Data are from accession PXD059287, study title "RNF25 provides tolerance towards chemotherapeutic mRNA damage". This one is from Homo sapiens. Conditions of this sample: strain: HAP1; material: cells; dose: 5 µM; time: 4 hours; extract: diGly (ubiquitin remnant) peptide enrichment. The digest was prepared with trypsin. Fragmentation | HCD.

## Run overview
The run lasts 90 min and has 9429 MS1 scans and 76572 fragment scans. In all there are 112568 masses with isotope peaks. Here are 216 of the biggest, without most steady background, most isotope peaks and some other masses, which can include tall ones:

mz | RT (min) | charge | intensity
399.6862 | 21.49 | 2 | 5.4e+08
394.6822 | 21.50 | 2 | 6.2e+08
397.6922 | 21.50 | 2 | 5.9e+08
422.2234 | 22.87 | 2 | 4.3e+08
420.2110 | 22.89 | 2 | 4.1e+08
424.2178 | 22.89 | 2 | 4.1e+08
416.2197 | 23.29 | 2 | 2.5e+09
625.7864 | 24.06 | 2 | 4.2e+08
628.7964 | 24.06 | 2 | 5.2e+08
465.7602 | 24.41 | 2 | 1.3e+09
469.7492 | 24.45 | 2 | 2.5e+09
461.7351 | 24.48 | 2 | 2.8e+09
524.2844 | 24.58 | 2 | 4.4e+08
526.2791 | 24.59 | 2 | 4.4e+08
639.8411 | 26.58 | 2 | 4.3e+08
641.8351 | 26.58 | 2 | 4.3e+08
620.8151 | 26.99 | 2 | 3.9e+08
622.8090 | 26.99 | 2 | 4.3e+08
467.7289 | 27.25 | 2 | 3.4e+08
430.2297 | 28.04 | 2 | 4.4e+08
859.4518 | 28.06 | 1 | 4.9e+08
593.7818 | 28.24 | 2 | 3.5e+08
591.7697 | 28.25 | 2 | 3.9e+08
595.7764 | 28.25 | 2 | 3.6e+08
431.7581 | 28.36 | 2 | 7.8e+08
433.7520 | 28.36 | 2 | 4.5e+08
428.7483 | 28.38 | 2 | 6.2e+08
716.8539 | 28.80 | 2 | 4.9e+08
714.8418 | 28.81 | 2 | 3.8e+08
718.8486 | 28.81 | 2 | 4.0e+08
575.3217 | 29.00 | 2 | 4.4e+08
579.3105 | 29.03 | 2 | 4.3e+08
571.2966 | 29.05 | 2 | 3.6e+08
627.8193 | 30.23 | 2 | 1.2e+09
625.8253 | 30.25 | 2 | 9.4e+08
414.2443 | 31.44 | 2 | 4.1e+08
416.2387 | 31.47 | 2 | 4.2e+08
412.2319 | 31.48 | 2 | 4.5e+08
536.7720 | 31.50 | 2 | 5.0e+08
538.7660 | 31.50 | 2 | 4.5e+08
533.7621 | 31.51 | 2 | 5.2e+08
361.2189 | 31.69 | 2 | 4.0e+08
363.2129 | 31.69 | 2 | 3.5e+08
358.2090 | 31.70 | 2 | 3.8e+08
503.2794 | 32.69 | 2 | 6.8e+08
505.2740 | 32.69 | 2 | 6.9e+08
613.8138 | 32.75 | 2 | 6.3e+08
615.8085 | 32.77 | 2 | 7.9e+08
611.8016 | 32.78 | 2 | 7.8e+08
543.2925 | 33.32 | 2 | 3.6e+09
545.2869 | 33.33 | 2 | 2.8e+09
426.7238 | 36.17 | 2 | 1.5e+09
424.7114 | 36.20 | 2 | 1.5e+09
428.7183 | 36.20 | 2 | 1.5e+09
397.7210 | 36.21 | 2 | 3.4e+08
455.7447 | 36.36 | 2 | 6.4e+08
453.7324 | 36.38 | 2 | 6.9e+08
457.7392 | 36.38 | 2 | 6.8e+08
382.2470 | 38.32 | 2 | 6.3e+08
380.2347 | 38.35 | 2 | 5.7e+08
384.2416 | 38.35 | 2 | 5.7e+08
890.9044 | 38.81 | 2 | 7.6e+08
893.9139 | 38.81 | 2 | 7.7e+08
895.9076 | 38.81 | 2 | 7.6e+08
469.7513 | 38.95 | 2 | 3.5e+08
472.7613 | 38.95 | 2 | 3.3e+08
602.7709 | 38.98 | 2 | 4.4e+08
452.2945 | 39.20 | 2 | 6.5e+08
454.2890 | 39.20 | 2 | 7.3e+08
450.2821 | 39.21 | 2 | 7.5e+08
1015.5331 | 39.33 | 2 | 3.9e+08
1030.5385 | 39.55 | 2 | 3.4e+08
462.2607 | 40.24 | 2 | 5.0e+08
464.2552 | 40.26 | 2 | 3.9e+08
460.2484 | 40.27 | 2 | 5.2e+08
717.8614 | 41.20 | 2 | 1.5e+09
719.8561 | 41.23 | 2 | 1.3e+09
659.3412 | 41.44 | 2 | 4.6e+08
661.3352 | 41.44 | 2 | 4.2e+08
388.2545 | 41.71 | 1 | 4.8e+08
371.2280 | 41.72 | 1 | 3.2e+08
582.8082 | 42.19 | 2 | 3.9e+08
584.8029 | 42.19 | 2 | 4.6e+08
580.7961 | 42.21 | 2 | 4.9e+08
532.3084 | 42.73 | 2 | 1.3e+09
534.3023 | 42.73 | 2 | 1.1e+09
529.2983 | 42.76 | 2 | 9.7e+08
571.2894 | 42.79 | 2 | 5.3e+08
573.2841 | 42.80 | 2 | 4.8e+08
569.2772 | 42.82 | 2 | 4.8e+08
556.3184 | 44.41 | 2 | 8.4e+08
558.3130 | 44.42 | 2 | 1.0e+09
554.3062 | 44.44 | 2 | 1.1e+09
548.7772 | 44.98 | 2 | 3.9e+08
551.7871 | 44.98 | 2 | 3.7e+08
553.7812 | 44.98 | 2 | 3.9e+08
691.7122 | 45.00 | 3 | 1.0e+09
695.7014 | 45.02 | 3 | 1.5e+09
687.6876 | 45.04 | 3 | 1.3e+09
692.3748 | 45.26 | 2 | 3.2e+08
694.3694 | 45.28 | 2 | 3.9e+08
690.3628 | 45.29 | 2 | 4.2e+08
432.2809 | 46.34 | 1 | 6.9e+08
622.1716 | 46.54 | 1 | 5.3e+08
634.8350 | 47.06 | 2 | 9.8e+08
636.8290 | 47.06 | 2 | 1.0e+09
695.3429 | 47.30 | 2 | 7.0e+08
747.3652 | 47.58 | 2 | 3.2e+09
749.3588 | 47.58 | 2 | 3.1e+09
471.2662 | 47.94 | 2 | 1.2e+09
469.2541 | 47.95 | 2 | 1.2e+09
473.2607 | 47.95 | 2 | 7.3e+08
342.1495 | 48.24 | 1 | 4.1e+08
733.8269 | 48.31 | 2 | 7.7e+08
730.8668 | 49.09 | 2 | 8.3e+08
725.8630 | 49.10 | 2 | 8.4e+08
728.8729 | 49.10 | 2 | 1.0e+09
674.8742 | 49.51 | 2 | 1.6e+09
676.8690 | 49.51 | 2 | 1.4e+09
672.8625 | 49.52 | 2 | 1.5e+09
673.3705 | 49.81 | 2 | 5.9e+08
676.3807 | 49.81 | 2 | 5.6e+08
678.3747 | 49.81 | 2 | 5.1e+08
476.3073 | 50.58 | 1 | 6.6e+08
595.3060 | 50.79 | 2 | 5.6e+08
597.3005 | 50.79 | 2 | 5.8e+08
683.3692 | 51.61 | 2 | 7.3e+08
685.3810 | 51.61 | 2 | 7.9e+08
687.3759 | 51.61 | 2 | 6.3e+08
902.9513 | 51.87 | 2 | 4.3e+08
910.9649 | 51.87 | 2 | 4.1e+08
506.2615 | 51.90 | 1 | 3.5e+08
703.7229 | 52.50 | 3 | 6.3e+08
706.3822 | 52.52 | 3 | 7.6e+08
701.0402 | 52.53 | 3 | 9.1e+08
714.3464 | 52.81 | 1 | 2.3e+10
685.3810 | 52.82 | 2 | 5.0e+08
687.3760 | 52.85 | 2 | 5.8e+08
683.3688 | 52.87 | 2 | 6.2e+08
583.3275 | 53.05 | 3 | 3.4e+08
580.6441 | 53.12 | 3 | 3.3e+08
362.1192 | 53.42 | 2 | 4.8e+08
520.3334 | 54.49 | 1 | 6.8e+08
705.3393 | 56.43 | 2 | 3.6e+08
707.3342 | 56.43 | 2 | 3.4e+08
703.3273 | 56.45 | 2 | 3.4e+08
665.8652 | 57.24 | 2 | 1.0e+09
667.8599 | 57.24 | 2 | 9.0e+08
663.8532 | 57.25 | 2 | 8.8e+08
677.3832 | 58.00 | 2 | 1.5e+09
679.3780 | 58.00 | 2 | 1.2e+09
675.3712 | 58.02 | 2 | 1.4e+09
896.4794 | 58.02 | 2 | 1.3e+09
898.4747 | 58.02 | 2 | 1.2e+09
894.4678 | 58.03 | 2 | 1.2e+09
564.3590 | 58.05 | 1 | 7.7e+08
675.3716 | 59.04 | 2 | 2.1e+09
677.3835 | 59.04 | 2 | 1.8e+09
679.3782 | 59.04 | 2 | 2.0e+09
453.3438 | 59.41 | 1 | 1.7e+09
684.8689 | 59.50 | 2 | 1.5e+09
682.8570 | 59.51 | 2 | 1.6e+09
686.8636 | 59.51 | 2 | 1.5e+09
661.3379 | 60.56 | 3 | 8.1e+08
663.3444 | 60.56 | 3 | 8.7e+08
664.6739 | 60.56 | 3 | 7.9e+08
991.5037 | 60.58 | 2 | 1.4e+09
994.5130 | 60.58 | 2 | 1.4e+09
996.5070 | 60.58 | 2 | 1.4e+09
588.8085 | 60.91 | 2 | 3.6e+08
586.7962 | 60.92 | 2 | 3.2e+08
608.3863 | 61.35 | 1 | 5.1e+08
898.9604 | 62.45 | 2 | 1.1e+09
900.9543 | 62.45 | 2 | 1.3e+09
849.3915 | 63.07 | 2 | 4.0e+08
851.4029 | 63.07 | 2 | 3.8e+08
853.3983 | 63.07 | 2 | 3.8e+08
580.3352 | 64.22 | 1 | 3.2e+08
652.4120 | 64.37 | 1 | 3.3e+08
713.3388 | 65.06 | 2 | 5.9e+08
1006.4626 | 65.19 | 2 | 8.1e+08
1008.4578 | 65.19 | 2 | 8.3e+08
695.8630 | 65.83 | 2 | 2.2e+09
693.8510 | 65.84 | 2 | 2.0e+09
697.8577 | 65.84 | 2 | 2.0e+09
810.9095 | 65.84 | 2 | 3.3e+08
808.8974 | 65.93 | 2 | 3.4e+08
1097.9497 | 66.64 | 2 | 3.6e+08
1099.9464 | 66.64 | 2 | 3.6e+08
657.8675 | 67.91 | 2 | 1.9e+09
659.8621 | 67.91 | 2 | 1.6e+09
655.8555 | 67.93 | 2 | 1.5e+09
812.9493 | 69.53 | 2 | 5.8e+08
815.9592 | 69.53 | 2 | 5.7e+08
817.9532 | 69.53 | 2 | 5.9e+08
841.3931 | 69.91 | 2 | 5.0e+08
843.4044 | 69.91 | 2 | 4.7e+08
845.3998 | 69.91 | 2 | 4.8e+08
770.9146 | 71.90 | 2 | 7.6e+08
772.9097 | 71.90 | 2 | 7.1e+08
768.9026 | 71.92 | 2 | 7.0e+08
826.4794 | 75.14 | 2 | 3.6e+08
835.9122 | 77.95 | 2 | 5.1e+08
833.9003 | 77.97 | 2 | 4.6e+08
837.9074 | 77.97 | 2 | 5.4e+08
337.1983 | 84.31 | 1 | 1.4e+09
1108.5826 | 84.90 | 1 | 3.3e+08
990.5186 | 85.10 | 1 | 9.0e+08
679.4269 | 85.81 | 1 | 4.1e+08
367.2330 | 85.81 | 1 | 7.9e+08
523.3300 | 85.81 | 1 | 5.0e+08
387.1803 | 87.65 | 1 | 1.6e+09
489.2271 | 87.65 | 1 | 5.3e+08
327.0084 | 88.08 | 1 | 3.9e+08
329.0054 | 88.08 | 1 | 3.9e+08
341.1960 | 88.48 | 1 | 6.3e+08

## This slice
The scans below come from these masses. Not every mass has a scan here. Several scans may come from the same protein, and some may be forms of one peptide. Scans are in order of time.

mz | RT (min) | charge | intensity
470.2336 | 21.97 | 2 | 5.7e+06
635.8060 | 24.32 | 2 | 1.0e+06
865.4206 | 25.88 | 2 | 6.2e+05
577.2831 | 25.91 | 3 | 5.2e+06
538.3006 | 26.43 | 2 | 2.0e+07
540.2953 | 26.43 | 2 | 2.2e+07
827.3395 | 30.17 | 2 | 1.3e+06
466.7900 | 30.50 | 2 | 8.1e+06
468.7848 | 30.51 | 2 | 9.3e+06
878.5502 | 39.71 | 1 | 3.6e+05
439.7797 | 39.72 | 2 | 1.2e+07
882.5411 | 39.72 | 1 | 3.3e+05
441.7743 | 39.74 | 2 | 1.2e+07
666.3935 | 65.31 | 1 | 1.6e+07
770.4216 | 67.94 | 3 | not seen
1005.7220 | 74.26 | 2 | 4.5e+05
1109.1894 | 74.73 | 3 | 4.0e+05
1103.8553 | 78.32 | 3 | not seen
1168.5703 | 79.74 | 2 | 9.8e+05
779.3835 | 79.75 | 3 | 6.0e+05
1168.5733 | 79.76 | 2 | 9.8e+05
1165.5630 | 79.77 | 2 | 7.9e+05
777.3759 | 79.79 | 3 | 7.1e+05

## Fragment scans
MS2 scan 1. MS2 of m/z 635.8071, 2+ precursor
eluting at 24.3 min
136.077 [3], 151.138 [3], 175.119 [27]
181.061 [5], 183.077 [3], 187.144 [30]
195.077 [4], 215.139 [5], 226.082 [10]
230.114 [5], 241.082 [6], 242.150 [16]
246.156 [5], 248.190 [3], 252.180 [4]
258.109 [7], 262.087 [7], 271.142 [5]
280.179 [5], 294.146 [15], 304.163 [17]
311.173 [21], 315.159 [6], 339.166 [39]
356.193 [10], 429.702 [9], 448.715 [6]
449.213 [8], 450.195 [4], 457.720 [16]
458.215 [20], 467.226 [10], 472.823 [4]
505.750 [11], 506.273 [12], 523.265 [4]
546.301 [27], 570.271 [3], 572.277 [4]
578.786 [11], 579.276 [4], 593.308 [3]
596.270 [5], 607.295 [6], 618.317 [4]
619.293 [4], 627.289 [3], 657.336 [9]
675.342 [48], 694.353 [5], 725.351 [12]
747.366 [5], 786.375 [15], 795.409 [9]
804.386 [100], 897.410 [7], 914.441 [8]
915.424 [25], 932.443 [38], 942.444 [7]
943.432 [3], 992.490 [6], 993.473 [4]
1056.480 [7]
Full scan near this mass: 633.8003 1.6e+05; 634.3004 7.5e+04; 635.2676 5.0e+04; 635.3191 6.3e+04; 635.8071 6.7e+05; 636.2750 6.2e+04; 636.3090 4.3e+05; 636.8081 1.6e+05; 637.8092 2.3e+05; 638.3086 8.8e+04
Assigned peaks:
m/z 175.119: y1 +R
m/z 304.163: y2 +E
m/z 546.301: y3 +K(+114.04)
m/z 675.342: y4 +E
m/z 804.386: y5 +E
m/z 932.443: y6 +Q
m/z 523.265: y7++ +L
m/z 226.082: b2 +(-17.03)-QN
m/z 339.166: b3 +L
m/z 467.226: b4 +Q
m/z 596.270: b5 +E
m/z 657.336: y4-H2O
m/z 786.375: y5-H2O
m/z 914.441: y6-H2O
m/z 915.424: y6-NH3
m/z 457.720: y6-H2O++
m/z 458.215: y6-NH3++
m/z 449.213: b4-H2O
m/z 450.195: b4-NH3
m/z 311.173: a3
m/z 627.289: precursor-NH3++
m/z 230.114: internal QE-CO
m/z 242.150: internal LQ
m/z 258.109: internal QE
m/z 356.193: internal NLQ
Candidate: (-17.03)-QNLQEEK(+114.04)ER - 0.99

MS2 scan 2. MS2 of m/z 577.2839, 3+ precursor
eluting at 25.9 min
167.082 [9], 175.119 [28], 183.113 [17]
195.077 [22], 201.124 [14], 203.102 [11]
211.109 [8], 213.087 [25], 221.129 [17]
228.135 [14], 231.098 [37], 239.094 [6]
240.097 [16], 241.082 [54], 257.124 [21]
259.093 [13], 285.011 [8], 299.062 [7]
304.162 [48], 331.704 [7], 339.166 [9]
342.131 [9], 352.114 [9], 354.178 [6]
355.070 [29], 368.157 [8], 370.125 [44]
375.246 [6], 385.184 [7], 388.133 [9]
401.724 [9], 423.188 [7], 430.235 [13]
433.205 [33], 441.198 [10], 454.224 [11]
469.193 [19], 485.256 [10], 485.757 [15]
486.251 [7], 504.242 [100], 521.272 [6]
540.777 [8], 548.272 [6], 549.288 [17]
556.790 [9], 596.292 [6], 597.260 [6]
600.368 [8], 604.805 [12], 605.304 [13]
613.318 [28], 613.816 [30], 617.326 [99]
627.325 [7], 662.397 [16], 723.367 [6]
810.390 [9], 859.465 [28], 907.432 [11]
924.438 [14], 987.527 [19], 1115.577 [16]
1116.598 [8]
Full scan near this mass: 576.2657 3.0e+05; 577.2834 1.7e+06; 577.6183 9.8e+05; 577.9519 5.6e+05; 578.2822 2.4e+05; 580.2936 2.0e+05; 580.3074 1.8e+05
Assigned peaks:
m/z 175.119: y1 +R
m/z 304.162: y2 +E
m/z 433.205: y3 +E
m/z 504.242: y4 +A
m/z 617.326: y5 +L
m/z 859.465: y6 +K(+114.04)
m/z 430.235: y6++
m/z 987.527: y7 +Q
m/z 1115.577: y8 +Q
m/z 259.093: b2 +EE
m/z 388.133: b3 +E
m/z 485.256: y7-H2O++
m/z 485.757: y7-NH3++
m/z 549.288: y8-H2O++
m/z 613.318: y9-H2O++
m/z 241.082: b2-H2O
m/z 370.125: b3-H2O
m/z 469.193: b4-H2O
m/z 604.805: b9-H2O++
m/z 231.098: a2
m/z 228.135: internal VQ
m/z 257.124: internal QQ
m/z 385.184: internal QQQ
m/z 627.325: internal QQQK(+114.04)
m/z 605.304: b9-H2O++ M+1
m/z 613.816: y9-H2O++ M+1
Candidate: EEEVQQQK(+114.04)LAEER - 0.99

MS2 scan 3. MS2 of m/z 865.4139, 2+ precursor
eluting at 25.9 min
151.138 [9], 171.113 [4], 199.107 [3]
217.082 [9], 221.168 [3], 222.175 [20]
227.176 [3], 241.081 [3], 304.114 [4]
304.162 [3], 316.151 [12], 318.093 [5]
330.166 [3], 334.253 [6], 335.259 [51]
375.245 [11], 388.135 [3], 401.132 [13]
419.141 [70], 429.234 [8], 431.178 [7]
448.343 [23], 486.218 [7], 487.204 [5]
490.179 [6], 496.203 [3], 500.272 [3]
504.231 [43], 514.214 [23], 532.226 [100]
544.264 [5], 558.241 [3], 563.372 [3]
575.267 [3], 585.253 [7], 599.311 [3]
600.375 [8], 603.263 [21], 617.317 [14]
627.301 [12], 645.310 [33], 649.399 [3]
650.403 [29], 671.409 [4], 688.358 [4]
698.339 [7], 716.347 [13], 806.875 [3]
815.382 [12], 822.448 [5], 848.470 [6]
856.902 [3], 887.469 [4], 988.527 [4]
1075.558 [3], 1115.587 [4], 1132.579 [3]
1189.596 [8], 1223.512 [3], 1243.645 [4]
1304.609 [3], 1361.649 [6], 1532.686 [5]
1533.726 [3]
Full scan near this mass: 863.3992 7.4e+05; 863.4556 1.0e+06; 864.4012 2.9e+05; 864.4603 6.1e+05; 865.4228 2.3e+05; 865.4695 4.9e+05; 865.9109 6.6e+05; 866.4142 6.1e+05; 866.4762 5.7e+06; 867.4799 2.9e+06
The same neutral mass as scan 2, at another charge and at about the same time. The peaks in common include that scan's b3, y2, y4, y5 and y8.
Assigned peaks:
m/z 304.162: y2 +ER
m/z 504.231: y4 +AE
m/z 617.317: y5 +L
m/z 1115.587: y8 +QQK(+114.04)
m/z 1243.645: y9 +Q
m/z 388.135: b3 +EEE
m/z 487.204: b4 +V
m/z 599.311: y5-H2O
m/z 241.081: b2-H2O
m/z 856.902: precursor-NH3++
Candidate: EEEVQQQK(+114.04)LAEER - 0.90

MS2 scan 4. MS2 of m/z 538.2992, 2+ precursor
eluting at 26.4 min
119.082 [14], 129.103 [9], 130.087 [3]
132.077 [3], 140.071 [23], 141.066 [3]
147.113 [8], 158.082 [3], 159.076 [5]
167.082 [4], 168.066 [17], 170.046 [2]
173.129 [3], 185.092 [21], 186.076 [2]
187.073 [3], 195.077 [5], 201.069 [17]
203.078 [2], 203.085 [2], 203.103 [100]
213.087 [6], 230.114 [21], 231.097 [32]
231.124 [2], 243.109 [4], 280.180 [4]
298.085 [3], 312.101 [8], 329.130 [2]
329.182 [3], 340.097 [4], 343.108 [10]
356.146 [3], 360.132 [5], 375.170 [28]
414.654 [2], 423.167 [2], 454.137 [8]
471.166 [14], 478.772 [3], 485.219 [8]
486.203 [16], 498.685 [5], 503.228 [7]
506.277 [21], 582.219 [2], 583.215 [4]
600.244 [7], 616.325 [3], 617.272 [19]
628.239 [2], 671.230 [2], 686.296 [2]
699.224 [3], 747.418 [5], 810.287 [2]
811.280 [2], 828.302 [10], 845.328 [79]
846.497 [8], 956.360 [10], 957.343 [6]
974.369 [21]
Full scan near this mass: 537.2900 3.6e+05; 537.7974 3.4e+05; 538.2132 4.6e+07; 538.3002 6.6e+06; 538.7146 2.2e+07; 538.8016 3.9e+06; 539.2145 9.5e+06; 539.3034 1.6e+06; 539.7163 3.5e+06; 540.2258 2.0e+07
Assigned peaks:
m/z 280.180: y2 +EK(+4.03)
m/z 506.277: y4 +PE
m/z 747.418: y6 +LQ
m/z 230.114: b2 +TQ
m/z 329.182: b3 +V
m/z 616.325: y5-H2O
m/z 478.772: y8-H2O++
m/z 213.087: b2-NH3
Candidate: TQVLQPEEK(+4.03) - 0.40

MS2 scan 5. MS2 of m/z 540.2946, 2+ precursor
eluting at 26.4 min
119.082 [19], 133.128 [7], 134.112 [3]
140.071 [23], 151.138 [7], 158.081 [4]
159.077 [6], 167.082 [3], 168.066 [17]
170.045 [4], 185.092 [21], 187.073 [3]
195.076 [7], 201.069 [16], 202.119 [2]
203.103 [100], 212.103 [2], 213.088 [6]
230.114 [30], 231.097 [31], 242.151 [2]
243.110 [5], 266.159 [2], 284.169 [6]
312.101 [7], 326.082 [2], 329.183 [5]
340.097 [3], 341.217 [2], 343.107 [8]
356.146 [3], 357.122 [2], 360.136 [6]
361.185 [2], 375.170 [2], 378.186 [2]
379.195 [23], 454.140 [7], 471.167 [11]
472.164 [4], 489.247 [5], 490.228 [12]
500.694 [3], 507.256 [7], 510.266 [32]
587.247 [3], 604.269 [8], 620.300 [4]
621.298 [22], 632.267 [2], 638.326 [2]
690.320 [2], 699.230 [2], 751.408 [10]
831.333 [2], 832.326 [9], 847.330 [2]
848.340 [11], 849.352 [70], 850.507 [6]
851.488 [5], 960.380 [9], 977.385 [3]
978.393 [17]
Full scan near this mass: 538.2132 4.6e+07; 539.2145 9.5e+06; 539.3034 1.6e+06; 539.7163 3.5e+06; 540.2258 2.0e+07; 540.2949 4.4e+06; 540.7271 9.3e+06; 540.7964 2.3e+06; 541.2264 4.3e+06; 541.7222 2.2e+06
Assigned peaks:
m/z 284.169: y2 +EK(+8.01)
m/z 510.266: y4 +PE
m/z 638.326: y5 +Q
m/z 751.408: y6 +L
m/z 230.114: b2 +TQ
m/z 329.183: b3 +V
m/z 266.159: y2-H2O
m/z 621.298: y5-NH3
m/z 212.103: b2-H2O
m/z 213.088: b2-NH3
m/z 202.119: a2
Candidate: TQVLQPEEK(+8.01) - 0.99

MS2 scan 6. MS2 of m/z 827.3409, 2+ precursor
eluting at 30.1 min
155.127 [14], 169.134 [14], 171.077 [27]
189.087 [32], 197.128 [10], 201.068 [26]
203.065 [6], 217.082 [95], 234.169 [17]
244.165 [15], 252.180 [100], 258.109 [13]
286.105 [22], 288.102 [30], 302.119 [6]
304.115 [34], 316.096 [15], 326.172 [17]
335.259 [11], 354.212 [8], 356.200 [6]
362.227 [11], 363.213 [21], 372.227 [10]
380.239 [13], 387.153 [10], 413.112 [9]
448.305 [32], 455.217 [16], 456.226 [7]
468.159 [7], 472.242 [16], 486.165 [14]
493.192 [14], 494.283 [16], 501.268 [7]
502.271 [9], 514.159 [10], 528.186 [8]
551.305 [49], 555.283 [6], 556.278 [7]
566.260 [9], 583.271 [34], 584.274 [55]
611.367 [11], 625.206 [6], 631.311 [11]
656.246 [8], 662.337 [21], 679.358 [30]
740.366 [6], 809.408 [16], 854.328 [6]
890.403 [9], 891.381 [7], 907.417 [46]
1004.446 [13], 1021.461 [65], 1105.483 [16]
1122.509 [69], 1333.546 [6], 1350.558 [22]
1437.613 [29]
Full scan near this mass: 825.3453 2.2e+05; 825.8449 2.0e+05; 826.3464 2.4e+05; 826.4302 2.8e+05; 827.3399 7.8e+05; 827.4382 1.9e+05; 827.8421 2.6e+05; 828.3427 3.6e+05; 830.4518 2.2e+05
Assigned peaks:
m/z 155.127: y1 +K[+8.0142]
m/z 252.180: y2 +P
m/z 380.239: y3 +Q
m/z 494.283: y4 +N
m/z 551.305: y5 +G
m/z 679.358: y6 +Q
m/z 907.417: y7 +C[+125.0477]
m/z 1021.461: y8 +N
m/z 1122.509: y9 +T
m/z 1350.558: y10 +C[+125.0477]
m/z 1437.613: y11 +S
m/z 217.082: b2 +TD
m/z 304.115: b3 +S
m/z 234.169: y2-H2O
m/z 362.227: y3-H2O
m/z 363.213: y3-NH3
m/z 662.337: y6-NH3
m/z 890.403: y7-NH3
m/z 1004.446: y8-NH3
m/z 1105.483: y9-NH3
m/z 1333.546: y10-NH3
m/z 286.105: b3-H2O
m/z 514.159: b4-H2O
m/z 189.087: a2
m/z 203.065: internal DS
m/z 288.102: internal SC[+125.0477]-CO
m/z 316.096: internal SC[+125.0477]
m/z 528.186: internal NC[+125.0477]QG
Candidate: TDSC[+125.0477]TNC[+125.0477]QGNQPK[+8.0142] - 0.90

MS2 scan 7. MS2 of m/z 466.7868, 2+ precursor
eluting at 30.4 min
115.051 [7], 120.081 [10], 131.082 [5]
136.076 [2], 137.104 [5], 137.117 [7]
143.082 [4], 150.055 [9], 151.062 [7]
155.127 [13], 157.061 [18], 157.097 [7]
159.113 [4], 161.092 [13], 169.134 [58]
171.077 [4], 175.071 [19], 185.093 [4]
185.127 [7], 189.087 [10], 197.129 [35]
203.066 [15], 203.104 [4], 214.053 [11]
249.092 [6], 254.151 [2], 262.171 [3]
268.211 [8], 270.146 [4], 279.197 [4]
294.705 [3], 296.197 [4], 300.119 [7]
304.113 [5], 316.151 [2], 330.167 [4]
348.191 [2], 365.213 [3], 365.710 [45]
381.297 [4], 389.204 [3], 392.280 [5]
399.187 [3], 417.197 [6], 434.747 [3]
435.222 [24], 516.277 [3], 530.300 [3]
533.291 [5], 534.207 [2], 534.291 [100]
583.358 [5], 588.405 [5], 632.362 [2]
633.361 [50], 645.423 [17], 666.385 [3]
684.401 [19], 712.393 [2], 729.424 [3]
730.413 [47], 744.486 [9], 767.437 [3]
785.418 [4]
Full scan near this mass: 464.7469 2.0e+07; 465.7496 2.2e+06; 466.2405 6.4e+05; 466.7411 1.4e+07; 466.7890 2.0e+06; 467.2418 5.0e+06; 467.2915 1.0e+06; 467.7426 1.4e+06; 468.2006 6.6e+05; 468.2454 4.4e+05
Assigned peaks:
m/z 279.197: y2 +QK(+4.03)
m/z 392.280: y3 +I
m/z 588.405: y5 +PV
m/z 294.705: y5++
m/z 645.423: y6 +G
m/z 744.486: y7 +V
m/z 189.087: b2 +TS
m/z 262.171: y2-NH3
m/z 171.077: b2-H2O
m/z 270.146: b3-H2O
m/z 161.092: a2
Candidate: TSVGPVIQK(+4.03) - 0.60

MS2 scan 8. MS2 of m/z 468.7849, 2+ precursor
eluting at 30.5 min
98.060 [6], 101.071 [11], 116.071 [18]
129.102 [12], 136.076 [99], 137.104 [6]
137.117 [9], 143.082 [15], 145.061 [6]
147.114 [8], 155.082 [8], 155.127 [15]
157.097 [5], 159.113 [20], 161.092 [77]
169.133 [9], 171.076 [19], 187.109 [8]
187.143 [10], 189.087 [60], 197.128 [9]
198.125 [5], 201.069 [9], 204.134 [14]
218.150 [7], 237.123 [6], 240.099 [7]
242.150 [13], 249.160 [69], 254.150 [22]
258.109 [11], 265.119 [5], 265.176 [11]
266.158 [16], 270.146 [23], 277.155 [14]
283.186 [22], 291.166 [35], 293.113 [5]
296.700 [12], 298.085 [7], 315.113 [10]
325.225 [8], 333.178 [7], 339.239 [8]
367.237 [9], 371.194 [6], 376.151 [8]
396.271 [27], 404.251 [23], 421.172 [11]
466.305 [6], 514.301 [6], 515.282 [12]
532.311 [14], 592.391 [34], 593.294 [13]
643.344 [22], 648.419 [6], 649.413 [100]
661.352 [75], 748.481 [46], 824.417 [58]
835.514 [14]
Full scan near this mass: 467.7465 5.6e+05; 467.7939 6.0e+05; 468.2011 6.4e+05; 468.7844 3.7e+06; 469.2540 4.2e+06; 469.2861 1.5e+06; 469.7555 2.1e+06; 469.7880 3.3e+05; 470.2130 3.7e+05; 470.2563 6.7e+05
Assigned peaks:
m/z 155.127: y1 +K(+8.01)
m/z 283.186: y2 +Q
m/z 396.271: y3 +I
m/z 592.391: y5 +PV
m/z 296.700: y5++
m/z 649.413: y6 +G
m/z 748.481: y7 +V
m/z 835.514: y8 +S
m/z 189.087: b2 +TS
m/z 137.117: y1-H2O
m/z 265.176: y2-H2O
m/z 266.158: y2-NH3
m/z 171.076: b2-H2O
m/z 270.146: b3-H2O
m/z 161.092: a2
m/z 254.150: internal VGP
m/z 367.237: internal GPVI
m/z 101.071: imm(Q)
Candidate: TSVGPVIQK(+8.01) - 0.99

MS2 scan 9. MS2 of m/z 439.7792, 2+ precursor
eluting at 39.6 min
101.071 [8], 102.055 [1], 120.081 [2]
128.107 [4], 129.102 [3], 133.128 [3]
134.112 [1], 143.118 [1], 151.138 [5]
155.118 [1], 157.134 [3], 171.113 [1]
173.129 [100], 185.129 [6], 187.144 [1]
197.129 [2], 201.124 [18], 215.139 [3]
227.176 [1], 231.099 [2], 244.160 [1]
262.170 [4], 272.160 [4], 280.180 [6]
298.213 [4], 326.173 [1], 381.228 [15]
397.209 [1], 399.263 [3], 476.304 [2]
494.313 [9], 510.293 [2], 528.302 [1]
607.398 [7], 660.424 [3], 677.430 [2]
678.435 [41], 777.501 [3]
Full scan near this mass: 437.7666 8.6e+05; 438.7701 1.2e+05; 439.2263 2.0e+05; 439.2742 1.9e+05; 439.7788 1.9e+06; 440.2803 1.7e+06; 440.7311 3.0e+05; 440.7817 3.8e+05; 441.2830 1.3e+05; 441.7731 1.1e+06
Assigned peaks:
m/z 151.138: y1 +K(+4.03)
m/z 280.180: y2 +E
m/z 381.228: y3 +T
m/z 494.313: y4 +L
m/z 607.398: y5 +L
m/z 678.435: y6 +A
m/z 777.501: y7 +V
m/z 201.124: b2 +TV
m/z 272.160: b3 +A
m/z 133.128: y1-H2O
m/z 134.112: y1-NH3
m/z 262.170: y2-H2O
m/z 476.304: y4-H2O
m/z 660.424: y6-H2O
m/z 173.129: a2
m/z 143.118: internal VA-CO
m/z 157.134: internal AL-CO
m/z 171.113: internal VA
m/z 185.129: internal AL
m/z 187.144: internal LT-CO
m/z 197.129: internal LT-H2O
m/z 215.139: internal LT
m/z 227.176: internal LL
m/z 231.099: internal TE
m/z 298.213: internal ALL
m/z 399.263: internal ALLT
m/z 102.055: imm(E)
Candidate: TVALLTEK(+4.03) - 0.99

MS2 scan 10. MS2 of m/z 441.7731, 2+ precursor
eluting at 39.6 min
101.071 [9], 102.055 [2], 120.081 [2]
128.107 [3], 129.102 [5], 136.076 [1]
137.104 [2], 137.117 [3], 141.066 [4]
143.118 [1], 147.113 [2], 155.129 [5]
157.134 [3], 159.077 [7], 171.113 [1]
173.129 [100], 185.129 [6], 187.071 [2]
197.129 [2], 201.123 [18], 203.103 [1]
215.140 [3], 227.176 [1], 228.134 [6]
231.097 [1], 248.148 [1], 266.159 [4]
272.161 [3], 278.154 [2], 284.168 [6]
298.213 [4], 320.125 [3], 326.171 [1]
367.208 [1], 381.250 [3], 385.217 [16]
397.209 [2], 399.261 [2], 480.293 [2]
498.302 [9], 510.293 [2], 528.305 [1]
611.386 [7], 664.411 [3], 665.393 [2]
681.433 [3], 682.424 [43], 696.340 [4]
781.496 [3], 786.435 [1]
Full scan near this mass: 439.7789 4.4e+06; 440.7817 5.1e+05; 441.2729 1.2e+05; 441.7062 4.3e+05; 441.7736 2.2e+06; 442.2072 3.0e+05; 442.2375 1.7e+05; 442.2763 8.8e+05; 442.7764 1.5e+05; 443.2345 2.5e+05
Against scan 9, the neutral mass is about 3.99 Da heavier. Shared peaks include scan 9's b2 and b3. Shifted by that mass: scan 9's y1 to 155.129, y2 to 284.168, y3 to 385.217, y4 to 498.302, y5 to 611.386.
Assigned peaks:
m/z 155.129: y1 +K(+8.01)
m/z 284.168: y2 +E
m/z 385.217: y3 +T
m/z 498.302: y4 +L
m/z 611.386: y5 +L
m/z 682.424: y6 +A
m/z 781.496: y7 +V
m/z 201.123: b2 +TV
m/z 272.161: b3 +A
m/z 137.117: y1-H2O
m/z 266.159: y2-H2O
m/z 367.208: y3-H2O
m/z 480.293: y4-H2O
m/z 664.411: y6-H2O
m/z 665.393: y6-NH3
m/z 173.129: a2
m/z 143.118: internal VA-CO
m/z 157.134: internal AL-CO
m/z 171.113: internal VA
m/z 185.129: internal AL
m/z 197.129: internal LT-H2O
m/z 203.103: internal TE-CO
m/z 215.140: internal LT
m/z 227.176: internal LL
m/z 231.097: internal TE
m/z 298.213: internal ALL
m/z 399.261: internal ALLT
m/z 102.055: imm(E)
Candidate: TVALLTEK(+8.01) - 0.99

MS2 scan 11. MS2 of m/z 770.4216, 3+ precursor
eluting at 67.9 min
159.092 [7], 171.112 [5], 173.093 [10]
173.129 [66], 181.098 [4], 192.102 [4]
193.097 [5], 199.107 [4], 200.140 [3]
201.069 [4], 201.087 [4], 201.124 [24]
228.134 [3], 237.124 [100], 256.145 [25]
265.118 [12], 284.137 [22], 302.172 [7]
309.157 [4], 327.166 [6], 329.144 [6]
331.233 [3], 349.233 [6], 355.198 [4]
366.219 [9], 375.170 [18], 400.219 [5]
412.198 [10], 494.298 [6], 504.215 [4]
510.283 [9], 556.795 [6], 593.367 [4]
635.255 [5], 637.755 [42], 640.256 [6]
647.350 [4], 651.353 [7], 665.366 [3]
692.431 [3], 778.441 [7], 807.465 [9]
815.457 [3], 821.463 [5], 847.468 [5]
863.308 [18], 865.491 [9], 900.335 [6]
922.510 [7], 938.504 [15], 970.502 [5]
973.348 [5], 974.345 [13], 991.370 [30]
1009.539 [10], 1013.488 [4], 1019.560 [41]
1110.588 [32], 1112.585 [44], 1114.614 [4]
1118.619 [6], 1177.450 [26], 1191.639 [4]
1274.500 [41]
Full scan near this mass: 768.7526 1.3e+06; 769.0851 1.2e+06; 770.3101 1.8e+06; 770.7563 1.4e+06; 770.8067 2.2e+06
Assigned peaks:
m/z 366.219: y3 +GQR(+6.02)
m/z 651.353: y6 +GLD
m/z 821.463: y8 +GL
m/z 922.510: y9 +T
m/z 1019.560: y10 +P
m/z 510.283: y10++
m/z 1118.619: y11 +V
m/z 199.107: b2 +TP
m/z 665.366: b7
m/z 778.441: b8 +L
m/z 865.491: b9 +S
m/z 1191.639: b12 +PTQ
m/z 181.098: b2-H2O
m/z 647.350: b7-H2O
m/z 847.468: b9-H2O
m/z 171.112: a2
Candidate: TPAPQGLLSPTQVPTGLGLDGQR(+6.02) - 0.90

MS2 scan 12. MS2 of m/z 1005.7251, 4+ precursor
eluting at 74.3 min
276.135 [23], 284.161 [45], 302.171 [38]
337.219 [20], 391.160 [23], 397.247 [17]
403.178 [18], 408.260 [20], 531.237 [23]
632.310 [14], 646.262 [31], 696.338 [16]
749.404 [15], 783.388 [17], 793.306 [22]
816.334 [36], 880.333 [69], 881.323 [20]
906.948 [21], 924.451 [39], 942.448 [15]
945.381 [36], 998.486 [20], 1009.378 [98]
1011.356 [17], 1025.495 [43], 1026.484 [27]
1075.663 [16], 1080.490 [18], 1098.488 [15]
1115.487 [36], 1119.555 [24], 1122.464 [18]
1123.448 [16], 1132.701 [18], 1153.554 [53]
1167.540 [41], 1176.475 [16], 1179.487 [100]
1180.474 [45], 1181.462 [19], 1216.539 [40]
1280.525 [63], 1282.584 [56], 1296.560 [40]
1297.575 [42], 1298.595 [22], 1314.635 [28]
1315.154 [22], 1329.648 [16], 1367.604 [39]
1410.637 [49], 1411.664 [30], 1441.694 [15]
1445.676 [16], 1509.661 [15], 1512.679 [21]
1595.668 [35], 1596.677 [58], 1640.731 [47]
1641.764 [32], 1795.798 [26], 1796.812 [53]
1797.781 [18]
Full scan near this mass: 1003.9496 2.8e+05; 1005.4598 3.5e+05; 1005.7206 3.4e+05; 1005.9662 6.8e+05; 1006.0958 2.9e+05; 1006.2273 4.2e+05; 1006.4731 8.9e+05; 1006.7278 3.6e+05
Assigned peaks:
m/z 403.178: y2 +C[+125.0477]R
m/z 531.237: y3 +Q
m/z 646.262: y4 +D
m/z 793.306: y5 +M[+15.9949]
m/z 880.333: y6 +S
m/z 1009.378: y7 +E
m/z 1122.464: y8 +I
m/z 1179.487: y9 +G
m/z 1280.525: y10 +T
m/z 696.338: b6
m/z 924.451: b8 +DL
m/z 1025.495: b9 +T
m/z 1153.554: b10 +Q
m/z 1282.584: b11 +E
m/z 1410.637: b12 +Q
m/z 1640.731: b14 +TE
m/z 998.486: b16++ +K[+114.0429]L
m/z 816.334: y6-CH4SO
m/z 945.381: y7-CH4SO
m/z 1115.487: y9-CH4SO
m/z 1216.539: y10-CH4SO
m/z 1796.812: y28-NH3++
m/z 276.135: internal QF
m/z 391.160: internal FQD
Candidate: [+42.0106]-AAPEERDLTQEQTEK[+114.0429]LLQFQDLTGIESM[+15.9949]DQC[+125.0477]R - 0.90

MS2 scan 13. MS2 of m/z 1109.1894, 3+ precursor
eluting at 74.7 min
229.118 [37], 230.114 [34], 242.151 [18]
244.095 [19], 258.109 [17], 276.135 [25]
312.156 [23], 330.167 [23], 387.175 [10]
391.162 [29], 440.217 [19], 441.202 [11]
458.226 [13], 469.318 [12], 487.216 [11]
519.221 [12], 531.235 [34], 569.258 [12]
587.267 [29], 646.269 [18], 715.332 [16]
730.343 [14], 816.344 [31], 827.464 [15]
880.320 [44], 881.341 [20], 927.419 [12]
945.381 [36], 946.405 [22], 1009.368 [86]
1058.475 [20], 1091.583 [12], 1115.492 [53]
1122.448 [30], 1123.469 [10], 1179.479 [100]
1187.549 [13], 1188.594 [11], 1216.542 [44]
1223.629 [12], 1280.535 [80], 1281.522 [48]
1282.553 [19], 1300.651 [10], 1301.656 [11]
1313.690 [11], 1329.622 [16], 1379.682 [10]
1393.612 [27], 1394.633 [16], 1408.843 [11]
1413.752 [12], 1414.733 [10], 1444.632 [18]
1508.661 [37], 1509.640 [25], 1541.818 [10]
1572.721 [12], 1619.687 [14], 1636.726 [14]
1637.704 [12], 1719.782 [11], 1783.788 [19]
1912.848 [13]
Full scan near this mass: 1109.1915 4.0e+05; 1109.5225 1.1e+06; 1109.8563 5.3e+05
Assigned peaks:
m/z 531.235: y3 +QC[+125.0477]R
m/z 646.269: y4 +D
m/z 880.320: y6 +SM[+15.9949]
m/z 1009.368: y7 +E
m/z 1122.448: y8 +I
m/z 1179.479: y9 +G
m/z 1280.535: y10 +T
m/z 1393.612: y11 +L
m/z 1508.661: y12 +D
m/z 1636.726: y13 +Q
m/z 1783.788: y14 +F
m/z 229.118: b2 +DL
m/z 330.167: b3 +T
m/z 458.226: b4 +Q
m/z 587.267: b5 +E
m/z 715.332: b6 +Q
m/z 1187.549: b9 +TEK[+114.0429]
m/z 1300.651: b10 +L
m/z 945.381: y7-CH4SO
m/z 1329.622: y11-CH4SO
m/z 1444.632: y12-CH4SO
m/z 1619.687: y13-NH3
m/z 312.156: b3-H2O
m/z 440.217: b4-H2O
m/z 441.202: b4-NH3
m/z 569.258: b5-H2O
m/z 927.419: b8-H2O
m/z 230.114: internal TQ
m/z 242.151: internal LQ
m/z 244.095: internal QD
m/z 258.109: internal QE
m/z 276.135: internal QF
m/z 391.162: internal FQD
m/z 469.318: internal K[+114.0429]LL
m/z 487.216: internal TQEQ
m/z 519.221: internal QFQD
m/z 1301.656: b10 M+1
Candidate: DLTQEQTEK[+114.0429]LLQFQDLTGIESM[+15.9949]DQC[+125.0477]R as its M+1 isotope - 0.90

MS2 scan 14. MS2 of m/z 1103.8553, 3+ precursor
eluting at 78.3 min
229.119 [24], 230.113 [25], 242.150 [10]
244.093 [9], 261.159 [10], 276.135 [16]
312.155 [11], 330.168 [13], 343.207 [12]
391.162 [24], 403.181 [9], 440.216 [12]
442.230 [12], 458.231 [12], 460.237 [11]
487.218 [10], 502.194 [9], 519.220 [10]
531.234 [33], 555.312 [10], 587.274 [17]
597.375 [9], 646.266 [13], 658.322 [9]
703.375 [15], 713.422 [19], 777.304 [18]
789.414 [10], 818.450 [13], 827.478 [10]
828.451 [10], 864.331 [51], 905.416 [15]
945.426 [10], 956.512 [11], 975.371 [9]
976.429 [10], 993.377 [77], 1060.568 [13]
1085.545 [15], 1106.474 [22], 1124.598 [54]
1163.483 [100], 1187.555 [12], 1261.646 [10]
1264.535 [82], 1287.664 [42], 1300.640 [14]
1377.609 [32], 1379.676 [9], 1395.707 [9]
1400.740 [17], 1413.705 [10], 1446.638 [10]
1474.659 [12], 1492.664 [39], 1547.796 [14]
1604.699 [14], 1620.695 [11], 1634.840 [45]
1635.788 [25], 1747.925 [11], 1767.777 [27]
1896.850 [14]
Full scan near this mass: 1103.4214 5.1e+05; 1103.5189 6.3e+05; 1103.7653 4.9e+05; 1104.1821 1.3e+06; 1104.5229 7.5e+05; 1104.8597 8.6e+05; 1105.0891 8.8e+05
Assigned peaks:
m/z 403.181: y2 +C[+125.0477]R
m/z 531.234: y3 +Q
m/z 646.266: y4 +D
m/z 777.304: y5 +M
m/z 864.331: y6 +S
m/z 993.377: y7 +E
m/z 1106.474: y8 +I
m/z 1163.483: y9 +G
m/z 1264.535: y10 +T
m/z 1377.609: y11 +L
m/z 1492.664: y12 +D
m/z 1620.695: y13 +Q
m/z 1767.777: y14 +F
m/z 229.119: b2 +DL
m/z 330.168: b3 +T
m/z 458.231: b4 +Q
m/z 587.274: b5 +E
m/z 945.426: b8 +QTE
m/z 1187.555: b9 +K[+114.0429]
m/z 1300.640: b10 +L
m/z 1413.705: b11 +L
m/z 975.371: y7-H2O
m/z 1474.659: y12-H2O
m/z 312.155: b3-H2O
m/z 440.216: b4-H2O
m/z 1395.707: b11-H2O
m/z 230.113: internal TQ
m/z 242.150: internal LQ
m/z 244.093: internal QD
m/z 276.135: internal QF
m/z 391.162: internal FQD
m/z 487.218: internal TQEQ
m/z 519.220: internal QFQD
m/z 597.375: internal K[+114.0429]LLQ
Candidate: DLTQEQTEK[+114.0429]LLQFQDLTGIESMDQC[+125.0477]R as its M+1 isotope - 0.90

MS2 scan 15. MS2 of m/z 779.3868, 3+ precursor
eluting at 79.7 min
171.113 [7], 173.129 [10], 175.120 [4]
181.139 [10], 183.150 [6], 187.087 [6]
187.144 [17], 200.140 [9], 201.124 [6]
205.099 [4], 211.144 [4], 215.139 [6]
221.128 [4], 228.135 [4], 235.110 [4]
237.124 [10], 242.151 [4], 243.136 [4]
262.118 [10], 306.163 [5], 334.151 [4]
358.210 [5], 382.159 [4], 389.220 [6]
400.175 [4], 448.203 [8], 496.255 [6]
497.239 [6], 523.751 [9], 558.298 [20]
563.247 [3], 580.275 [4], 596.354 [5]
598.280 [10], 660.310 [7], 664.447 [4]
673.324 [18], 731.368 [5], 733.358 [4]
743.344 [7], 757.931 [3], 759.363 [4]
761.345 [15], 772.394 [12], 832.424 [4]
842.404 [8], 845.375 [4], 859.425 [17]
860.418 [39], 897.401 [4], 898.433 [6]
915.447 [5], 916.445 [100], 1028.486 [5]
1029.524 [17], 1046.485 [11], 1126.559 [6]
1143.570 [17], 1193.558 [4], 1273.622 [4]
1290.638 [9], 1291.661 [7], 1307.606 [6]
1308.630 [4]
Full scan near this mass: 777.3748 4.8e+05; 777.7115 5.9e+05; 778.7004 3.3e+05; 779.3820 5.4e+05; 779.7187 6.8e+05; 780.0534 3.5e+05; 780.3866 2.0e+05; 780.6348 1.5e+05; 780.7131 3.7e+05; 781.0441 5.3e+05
Assigned peaks:
m/z 181.139: y1 +R(+6.02)
m/z 558.298: y4 +TFE
m/z 673.324: y5 +D
m/z 772.394: y6 +V
m/z 859.425: y7 +S
m/z 916.445: y8 +G
m/z 1029.524: y9 +I
m/z 1143.570: y10 +N
m/z 1290.638: y11 +F
m/z 598.280: b6
m/z 761.345: b7 +Y
m/z 860.418: b8 +V
m/z 1046.485: b9 +W
m/z 1193.558: b10 +F
m/z 1307.606: b11 +N
m/z 898.433: y8-H2O
m/z 1126.559: y10-NH3
m/z 1273.622: y11-NH3
m/z 580.275: b6-H2O
m/z 743.344: b7-H2O
m/z 842.404: b8-H2O
m/z 1028.486: b9-H2O
m/z 171.113: a2
m/z 832.424: a8
m/z 200.140: internal NI-CO
m/z 228.135: internal NI
m/z 262.118: internal FN
Candidate: TPVDGQYVWFNIGSVDTFER(+6.02) - 0.98

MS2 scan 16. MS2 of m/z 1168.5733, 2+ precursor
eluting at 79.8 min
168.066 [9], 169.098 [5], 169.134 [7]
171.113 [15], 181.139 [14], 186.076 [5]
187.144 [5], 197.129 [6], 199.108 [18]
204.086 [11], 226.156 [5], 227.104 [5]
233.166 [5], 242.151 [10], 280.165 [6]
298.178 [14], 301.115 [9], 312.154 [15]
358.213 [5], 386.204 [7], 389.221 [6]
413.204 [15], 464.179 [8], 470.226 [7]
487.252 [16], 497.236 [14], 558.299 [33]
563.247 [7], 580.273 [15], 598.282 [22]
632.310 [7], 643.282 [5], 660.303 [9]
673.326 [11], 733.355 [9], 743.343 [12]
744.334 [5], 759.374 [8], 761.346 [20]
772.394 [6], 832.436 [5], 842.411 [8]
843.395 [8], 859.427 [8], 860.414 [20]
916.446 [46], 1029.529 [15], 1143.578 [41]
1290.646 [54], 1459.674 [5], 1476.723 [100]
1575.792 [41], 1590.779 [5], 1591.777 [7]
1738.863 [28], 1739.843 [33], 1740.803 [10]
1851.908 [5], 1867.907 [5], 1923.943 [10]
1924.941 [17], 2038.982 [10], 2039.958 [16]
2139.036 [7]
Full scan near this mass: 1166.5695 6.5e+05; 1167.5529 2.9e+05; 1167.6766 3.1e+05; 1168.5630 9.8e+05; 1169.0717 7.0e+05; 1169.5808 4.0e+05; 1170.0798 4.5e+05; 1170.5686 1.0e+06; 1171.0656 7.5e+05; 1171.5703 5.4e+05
Same neutral mass as scan 15, at another charge and at about the same time. Shared peaks include that scan's y4, y5, y6, y7, y8, y9, y10 and y11.
Assigned peaks:
m/z 181.139: y1 +R(+6.02)
m/z 558.299: y4 +TFE
m/z 673.326: y5 +D
m/z 772.394: y6 +V
m/z 859.427: y7 +S
m/z 916.446: y8 +G
m/z 1029.529: y9 +I
m/z 1143.578: y10 +N
m/z 1290.646: y11 +F
m/z 1476.723: y12 +W
m/z 1575.792: y13 +V
m/z 1738.863: y14 +Y
m/z 1923.943: y16 +GQ
m/z 2038.982: y17 +D
m/z 199.108: b2 +TP
m/z 298.178: b3 +V
m/z 413.204: b4 +D
m/z 470.226: b5 +G
m/z 598.282: b6 +Q
m/z 761.346: b7 +Y
m/z 860.414: b8 +V
m/z 280.165: b3-H2O
m/z 580.273: b6-H2O
m/z 743.343: b7-H2O
m/z 842.411: b8-H2O
m/z 843.395: b8-NH3
m/z 171.113: a2
m/z 733.355: a7
m/z 169.134: internal PV-CO
m/z 197.129: internal PV
m/z 301.115: internal DGQ
m/z 312.154: internal PVD
m/z 464.179: internal DGQY
m/z 497.236: internal PVDGQ
m/z 660.303: internal PVDGQY
m/z 1924.941: y16 M+1
Candidate: TPVDGQYVWFNIGSVDTFER(+6.02) - 0.99

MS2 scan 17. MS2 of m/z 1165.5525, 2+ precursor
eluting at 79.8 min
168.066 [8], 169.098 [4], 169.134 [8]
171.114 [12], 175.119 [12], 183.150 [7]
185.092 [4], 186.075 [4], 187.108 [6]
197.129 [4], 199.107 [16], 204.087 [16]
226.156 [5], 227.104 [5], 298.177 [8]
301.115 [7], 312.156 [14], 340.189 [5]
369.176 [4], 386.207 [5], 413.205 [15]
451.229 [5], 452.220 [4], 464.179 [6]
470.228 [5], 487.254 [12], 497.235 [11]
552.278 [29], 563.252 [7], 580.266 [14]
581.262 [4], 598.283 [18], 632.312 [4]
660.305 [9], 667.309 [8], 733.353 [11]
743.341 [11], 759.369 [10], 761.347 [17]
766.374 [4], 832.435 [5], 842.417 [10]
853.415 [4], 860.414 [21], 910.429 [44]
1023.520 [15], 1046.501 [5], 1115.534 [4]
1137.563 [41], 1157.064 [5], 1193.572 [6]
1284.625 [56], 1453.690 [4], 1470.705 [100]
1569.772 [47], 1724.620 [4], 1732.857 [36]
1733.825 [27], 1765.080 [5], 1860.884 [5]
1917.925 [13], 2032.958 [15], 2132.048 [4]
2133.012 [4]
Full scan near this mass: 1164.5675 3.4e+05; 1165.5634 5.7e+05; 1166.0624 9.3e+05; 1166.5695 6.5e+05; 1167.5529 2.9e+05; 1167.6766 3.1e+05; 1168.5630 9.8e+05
Against scan 16, the neutral mass is about 6.04 Da lighter. Shared peaks include scan 16's b2, b3, b4, b5, b6, b7 and b8. Moved by the same mass: that scan's y11 to 1284.625, y12 to 1470.705, y13 to 1569.772, y14 to 1732.857, y16 to 1917.925.
Assigned peaks:
m/z 175.119: y1 +R
m/z 451.229: y3 +FE
m/z 552.278: y4 +T
m/z 667.309: y5 +D
m/z 766.374: y6 +V
m/z 853.415: y7 +S
m/z 910.429: y8 +G
m/z 1023.520: y9 +I
m/z 1137.563: y10 +N
m/z 1284.625: y11 +F
m/z 1470.705: y12 +W
m/z 1569.772: y13 +V
m/z 1732.857: y14 +Y
m/z 1860.884: y15 +Q
m/z 1917.925: y16 +G
m/z 2032.958: y17 +D
m/z 2132.048: y18 +V
m/z 199.107: b2 +TP
m/z 298.177: b3 +V
m/z 413.205: b4 +D
m/z 470.228: b5 +G
m/z 598.283: b6 +Q
m/z 761.347: b7 +Y
m/z 860.414: b8 +V
m/z 1046.501: b9 +W
m/z 1193.572: b10 +F
m/z 1453.690: y12-NH3
m/z 452.220: b5-H2O
m/z 580.266: b6-H2O
m/z 581.262: b6-NH3
m/z 743.341: b7-H2O
m/z 842.417: b8-H2O
m/z 171.114: a2
m/z 733.353: a7
m/z 1157.064: precursor-NH3++
m/z 169.098: internal SV-H2O
m/z 169.134: internal PV-CO
m/z 187.108: internal SV
m/z 197.129: internal PV
m/z 301.115: internal DGQ
m/z 312.156: internal PVD
m/z 369.176: internal PVDG
m/z 464.179: internal DGQY
m/z 497.235: internal PVDGQ
m/z 660.305: internal PVDGQY
Candidate: TPVDGQYVWFNIGSVDTFER - 0.99

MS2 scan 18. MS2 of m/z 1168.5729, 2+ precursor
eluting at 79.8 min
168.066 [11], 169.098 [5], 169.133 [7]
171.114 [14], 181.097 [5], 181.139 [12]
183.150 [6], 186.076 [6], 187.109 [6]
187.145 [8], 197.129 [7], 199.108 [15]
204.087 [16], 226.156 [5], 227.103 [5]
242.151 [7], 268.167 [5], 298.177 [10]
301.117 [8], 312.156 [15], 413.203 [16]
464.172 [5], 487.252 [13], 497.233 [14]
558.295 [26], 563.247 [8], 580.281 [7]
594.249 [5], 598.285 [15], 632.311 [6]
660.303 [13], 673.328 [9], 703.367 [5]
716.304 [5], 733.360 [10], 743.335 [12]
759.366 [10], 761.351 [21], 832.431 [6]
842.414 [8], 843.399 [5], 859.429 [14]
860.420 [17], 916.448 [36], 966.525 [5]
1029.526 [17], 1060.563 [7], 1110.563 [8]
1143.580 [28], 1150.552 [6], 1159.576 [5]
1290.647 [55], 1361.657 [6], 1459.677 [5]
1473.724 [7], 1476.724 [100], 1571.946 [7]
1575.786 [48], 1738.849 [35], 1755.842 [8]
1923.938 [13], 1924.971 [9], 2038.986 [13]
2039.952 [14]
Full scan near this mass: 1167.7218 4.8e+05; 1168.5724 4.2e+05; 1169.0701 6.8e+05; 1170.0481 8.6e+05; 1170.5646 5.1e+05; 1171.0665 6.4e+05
Same precursor as scan 16 and at about the same time. The peaks in common include scan 16's y9, y10, y11, y12, y13, y14, y16 and y17.
Assigned peaks:
m/z 181.139: y1 +R(+6.02)
m/z 558.295: y4 +TFE
m/z 673.328: y5 +D
m/z 859.429: y7 +SV
m/z 916.448: y8 +G
m/z 1029.526: y9 +I
m/z 1143.580: y10 +N
m/z 1290.647: y11 +F
m/z 1476.724: y12 +W
m/z 1575.786: y13 +V
m/z 1738.849: y14 +Y
m/z 1923.938: y16 +GQ
m/z 2038.986: y17 +D
m/z 199.108: b2 +TP
m/z 298.177: b3 +V
m/z 413.203: b4 +D
m/z 598.285: b6 +GQ
m/z 761.351: b7 +Y
m/z 860.420: b8 +V
m/z 181.097: b2-H2O
m/z 580.281: b6-H2O
m/z 743.335: b7-H2O
m/z 842.414: b8-H2O
m/z 843.399: b8-NH3
m/z 171.114: a2
m/z 1159.576: precursor-H2O++
m/z 169.098: internal SV-H2O
m/z 169.133: internal PV-CO
m/z 187.109: internal SV
m/z 197.129: internal PV
m/z 301.117: internal DGQ
m/z 312.156: internal PVD
m/z 497.233: internal PVDGQ
m/z 660.303: internal PVDGQY
Candidate: TPVDGQYVWFNIGSVDTFER(+6.02) - 0.99

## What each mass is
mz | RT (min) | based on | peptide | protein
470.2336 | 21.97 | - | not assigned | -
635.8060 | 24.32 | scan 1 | (-17.03)-QNLQEEK(+114.04)ER | FAF2
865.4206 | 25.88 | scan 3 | EEEVQQQK(+114.04)LAEER | FAF2
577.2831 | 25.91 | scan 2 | EEEVQQQK(+114.04)LAEER | FAF2
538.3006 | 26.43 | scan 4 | TQVLQPEEK(+4.03) (only a guess) | AFG3L2, if the peptide is right
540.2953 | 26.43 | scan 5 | TQVLQPEEK(+8.01) | AFG3L2
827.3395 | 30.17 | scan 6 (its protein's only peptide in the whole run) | TDSC[+125.0477]TNC[+125.0477]QGNQPK[+8.0142] | NCOA4 (rests on one peptide)
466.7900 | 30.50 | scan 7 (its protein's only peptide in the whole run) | TSVGPVIQK(+4.03) (uncertain) | COQ7, if the peptide is right (rests on one peptide)
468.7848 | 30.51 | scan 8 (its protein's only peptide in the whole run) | TSVGPVIQK(+8.01) | COQ7 (rests on one peptide)
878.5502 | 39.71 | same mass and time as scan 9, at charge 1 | TVALLTEK(+4.03) | AFG3L2
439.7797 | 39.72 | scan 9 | TVALLTEK(+4.03) | AFG3L2
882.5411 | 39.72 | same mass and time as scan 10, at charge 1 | TVALLTEK(+8.01) | AFG3L2
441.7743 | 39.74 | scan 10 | TVALLTEK(+8.01) | AFG3L2
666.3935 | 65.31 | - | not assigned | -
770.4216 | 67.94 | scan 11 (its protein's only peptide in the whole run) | TPAPQGLLSPTQVPTGLGLDGQR(+6.02) | CABLES2 (rests on one peptide)
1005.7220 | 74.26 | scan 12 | [+42.0106]-AAPEERDLTQEQTEK[+114.0429]LLQFQDLTGIESM[+15.9949]DQC[+125.0477]R | FAF2
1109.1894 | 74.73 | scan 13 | DLTQEQTEK[+114.0429]LLQFQDLTGIESM[+15.9949]DQC[+125.0477]R as its M+1 isotope | FAF2
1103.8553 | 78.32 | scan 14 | DLTQEQTEK[+114.0429]LLQFQDLTGIESMDQC[+125.0477]R as its M+1 isotope | FAF2
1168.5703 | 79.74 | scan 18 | TPVDGQYVWFNIGSVDTFER(+6.02) | AFG3L2
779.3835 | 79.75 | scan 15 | TPVDGQYVWFNIGSVDTFER(+6.02) | AFG3L2
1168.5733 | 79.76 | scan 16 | TPVDGQYVWFNIGSVDTFER(+6.02) | AFG3L2
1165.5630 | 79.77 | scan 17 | TPVDGQYVWFNIGSVDTFER | AFG3L2
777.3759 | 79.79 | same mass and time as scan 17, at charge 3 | TPVDGQYVWFNIGSVDTFER | AFG3L2

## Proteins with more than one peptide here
- Scans 1, 2, 3, 12, 13 and 14: 4 peptides of FAS-associated factor 2 (FAF2, Q96CS3). These scans cover residues 2-33, 322-334 and 337-345 of its 445 residues.
- Scans 5, 9, 10, 15, 16, 17 and 18: 3 peptides of Mitochondrial inner membrane m-AAA protease component AFG3L2 (AFG3L2, Q9Y4W6). These scans cover residues 205-224, 560-568 and 712-719 of its 797 residues. Scan 4 may belong here too.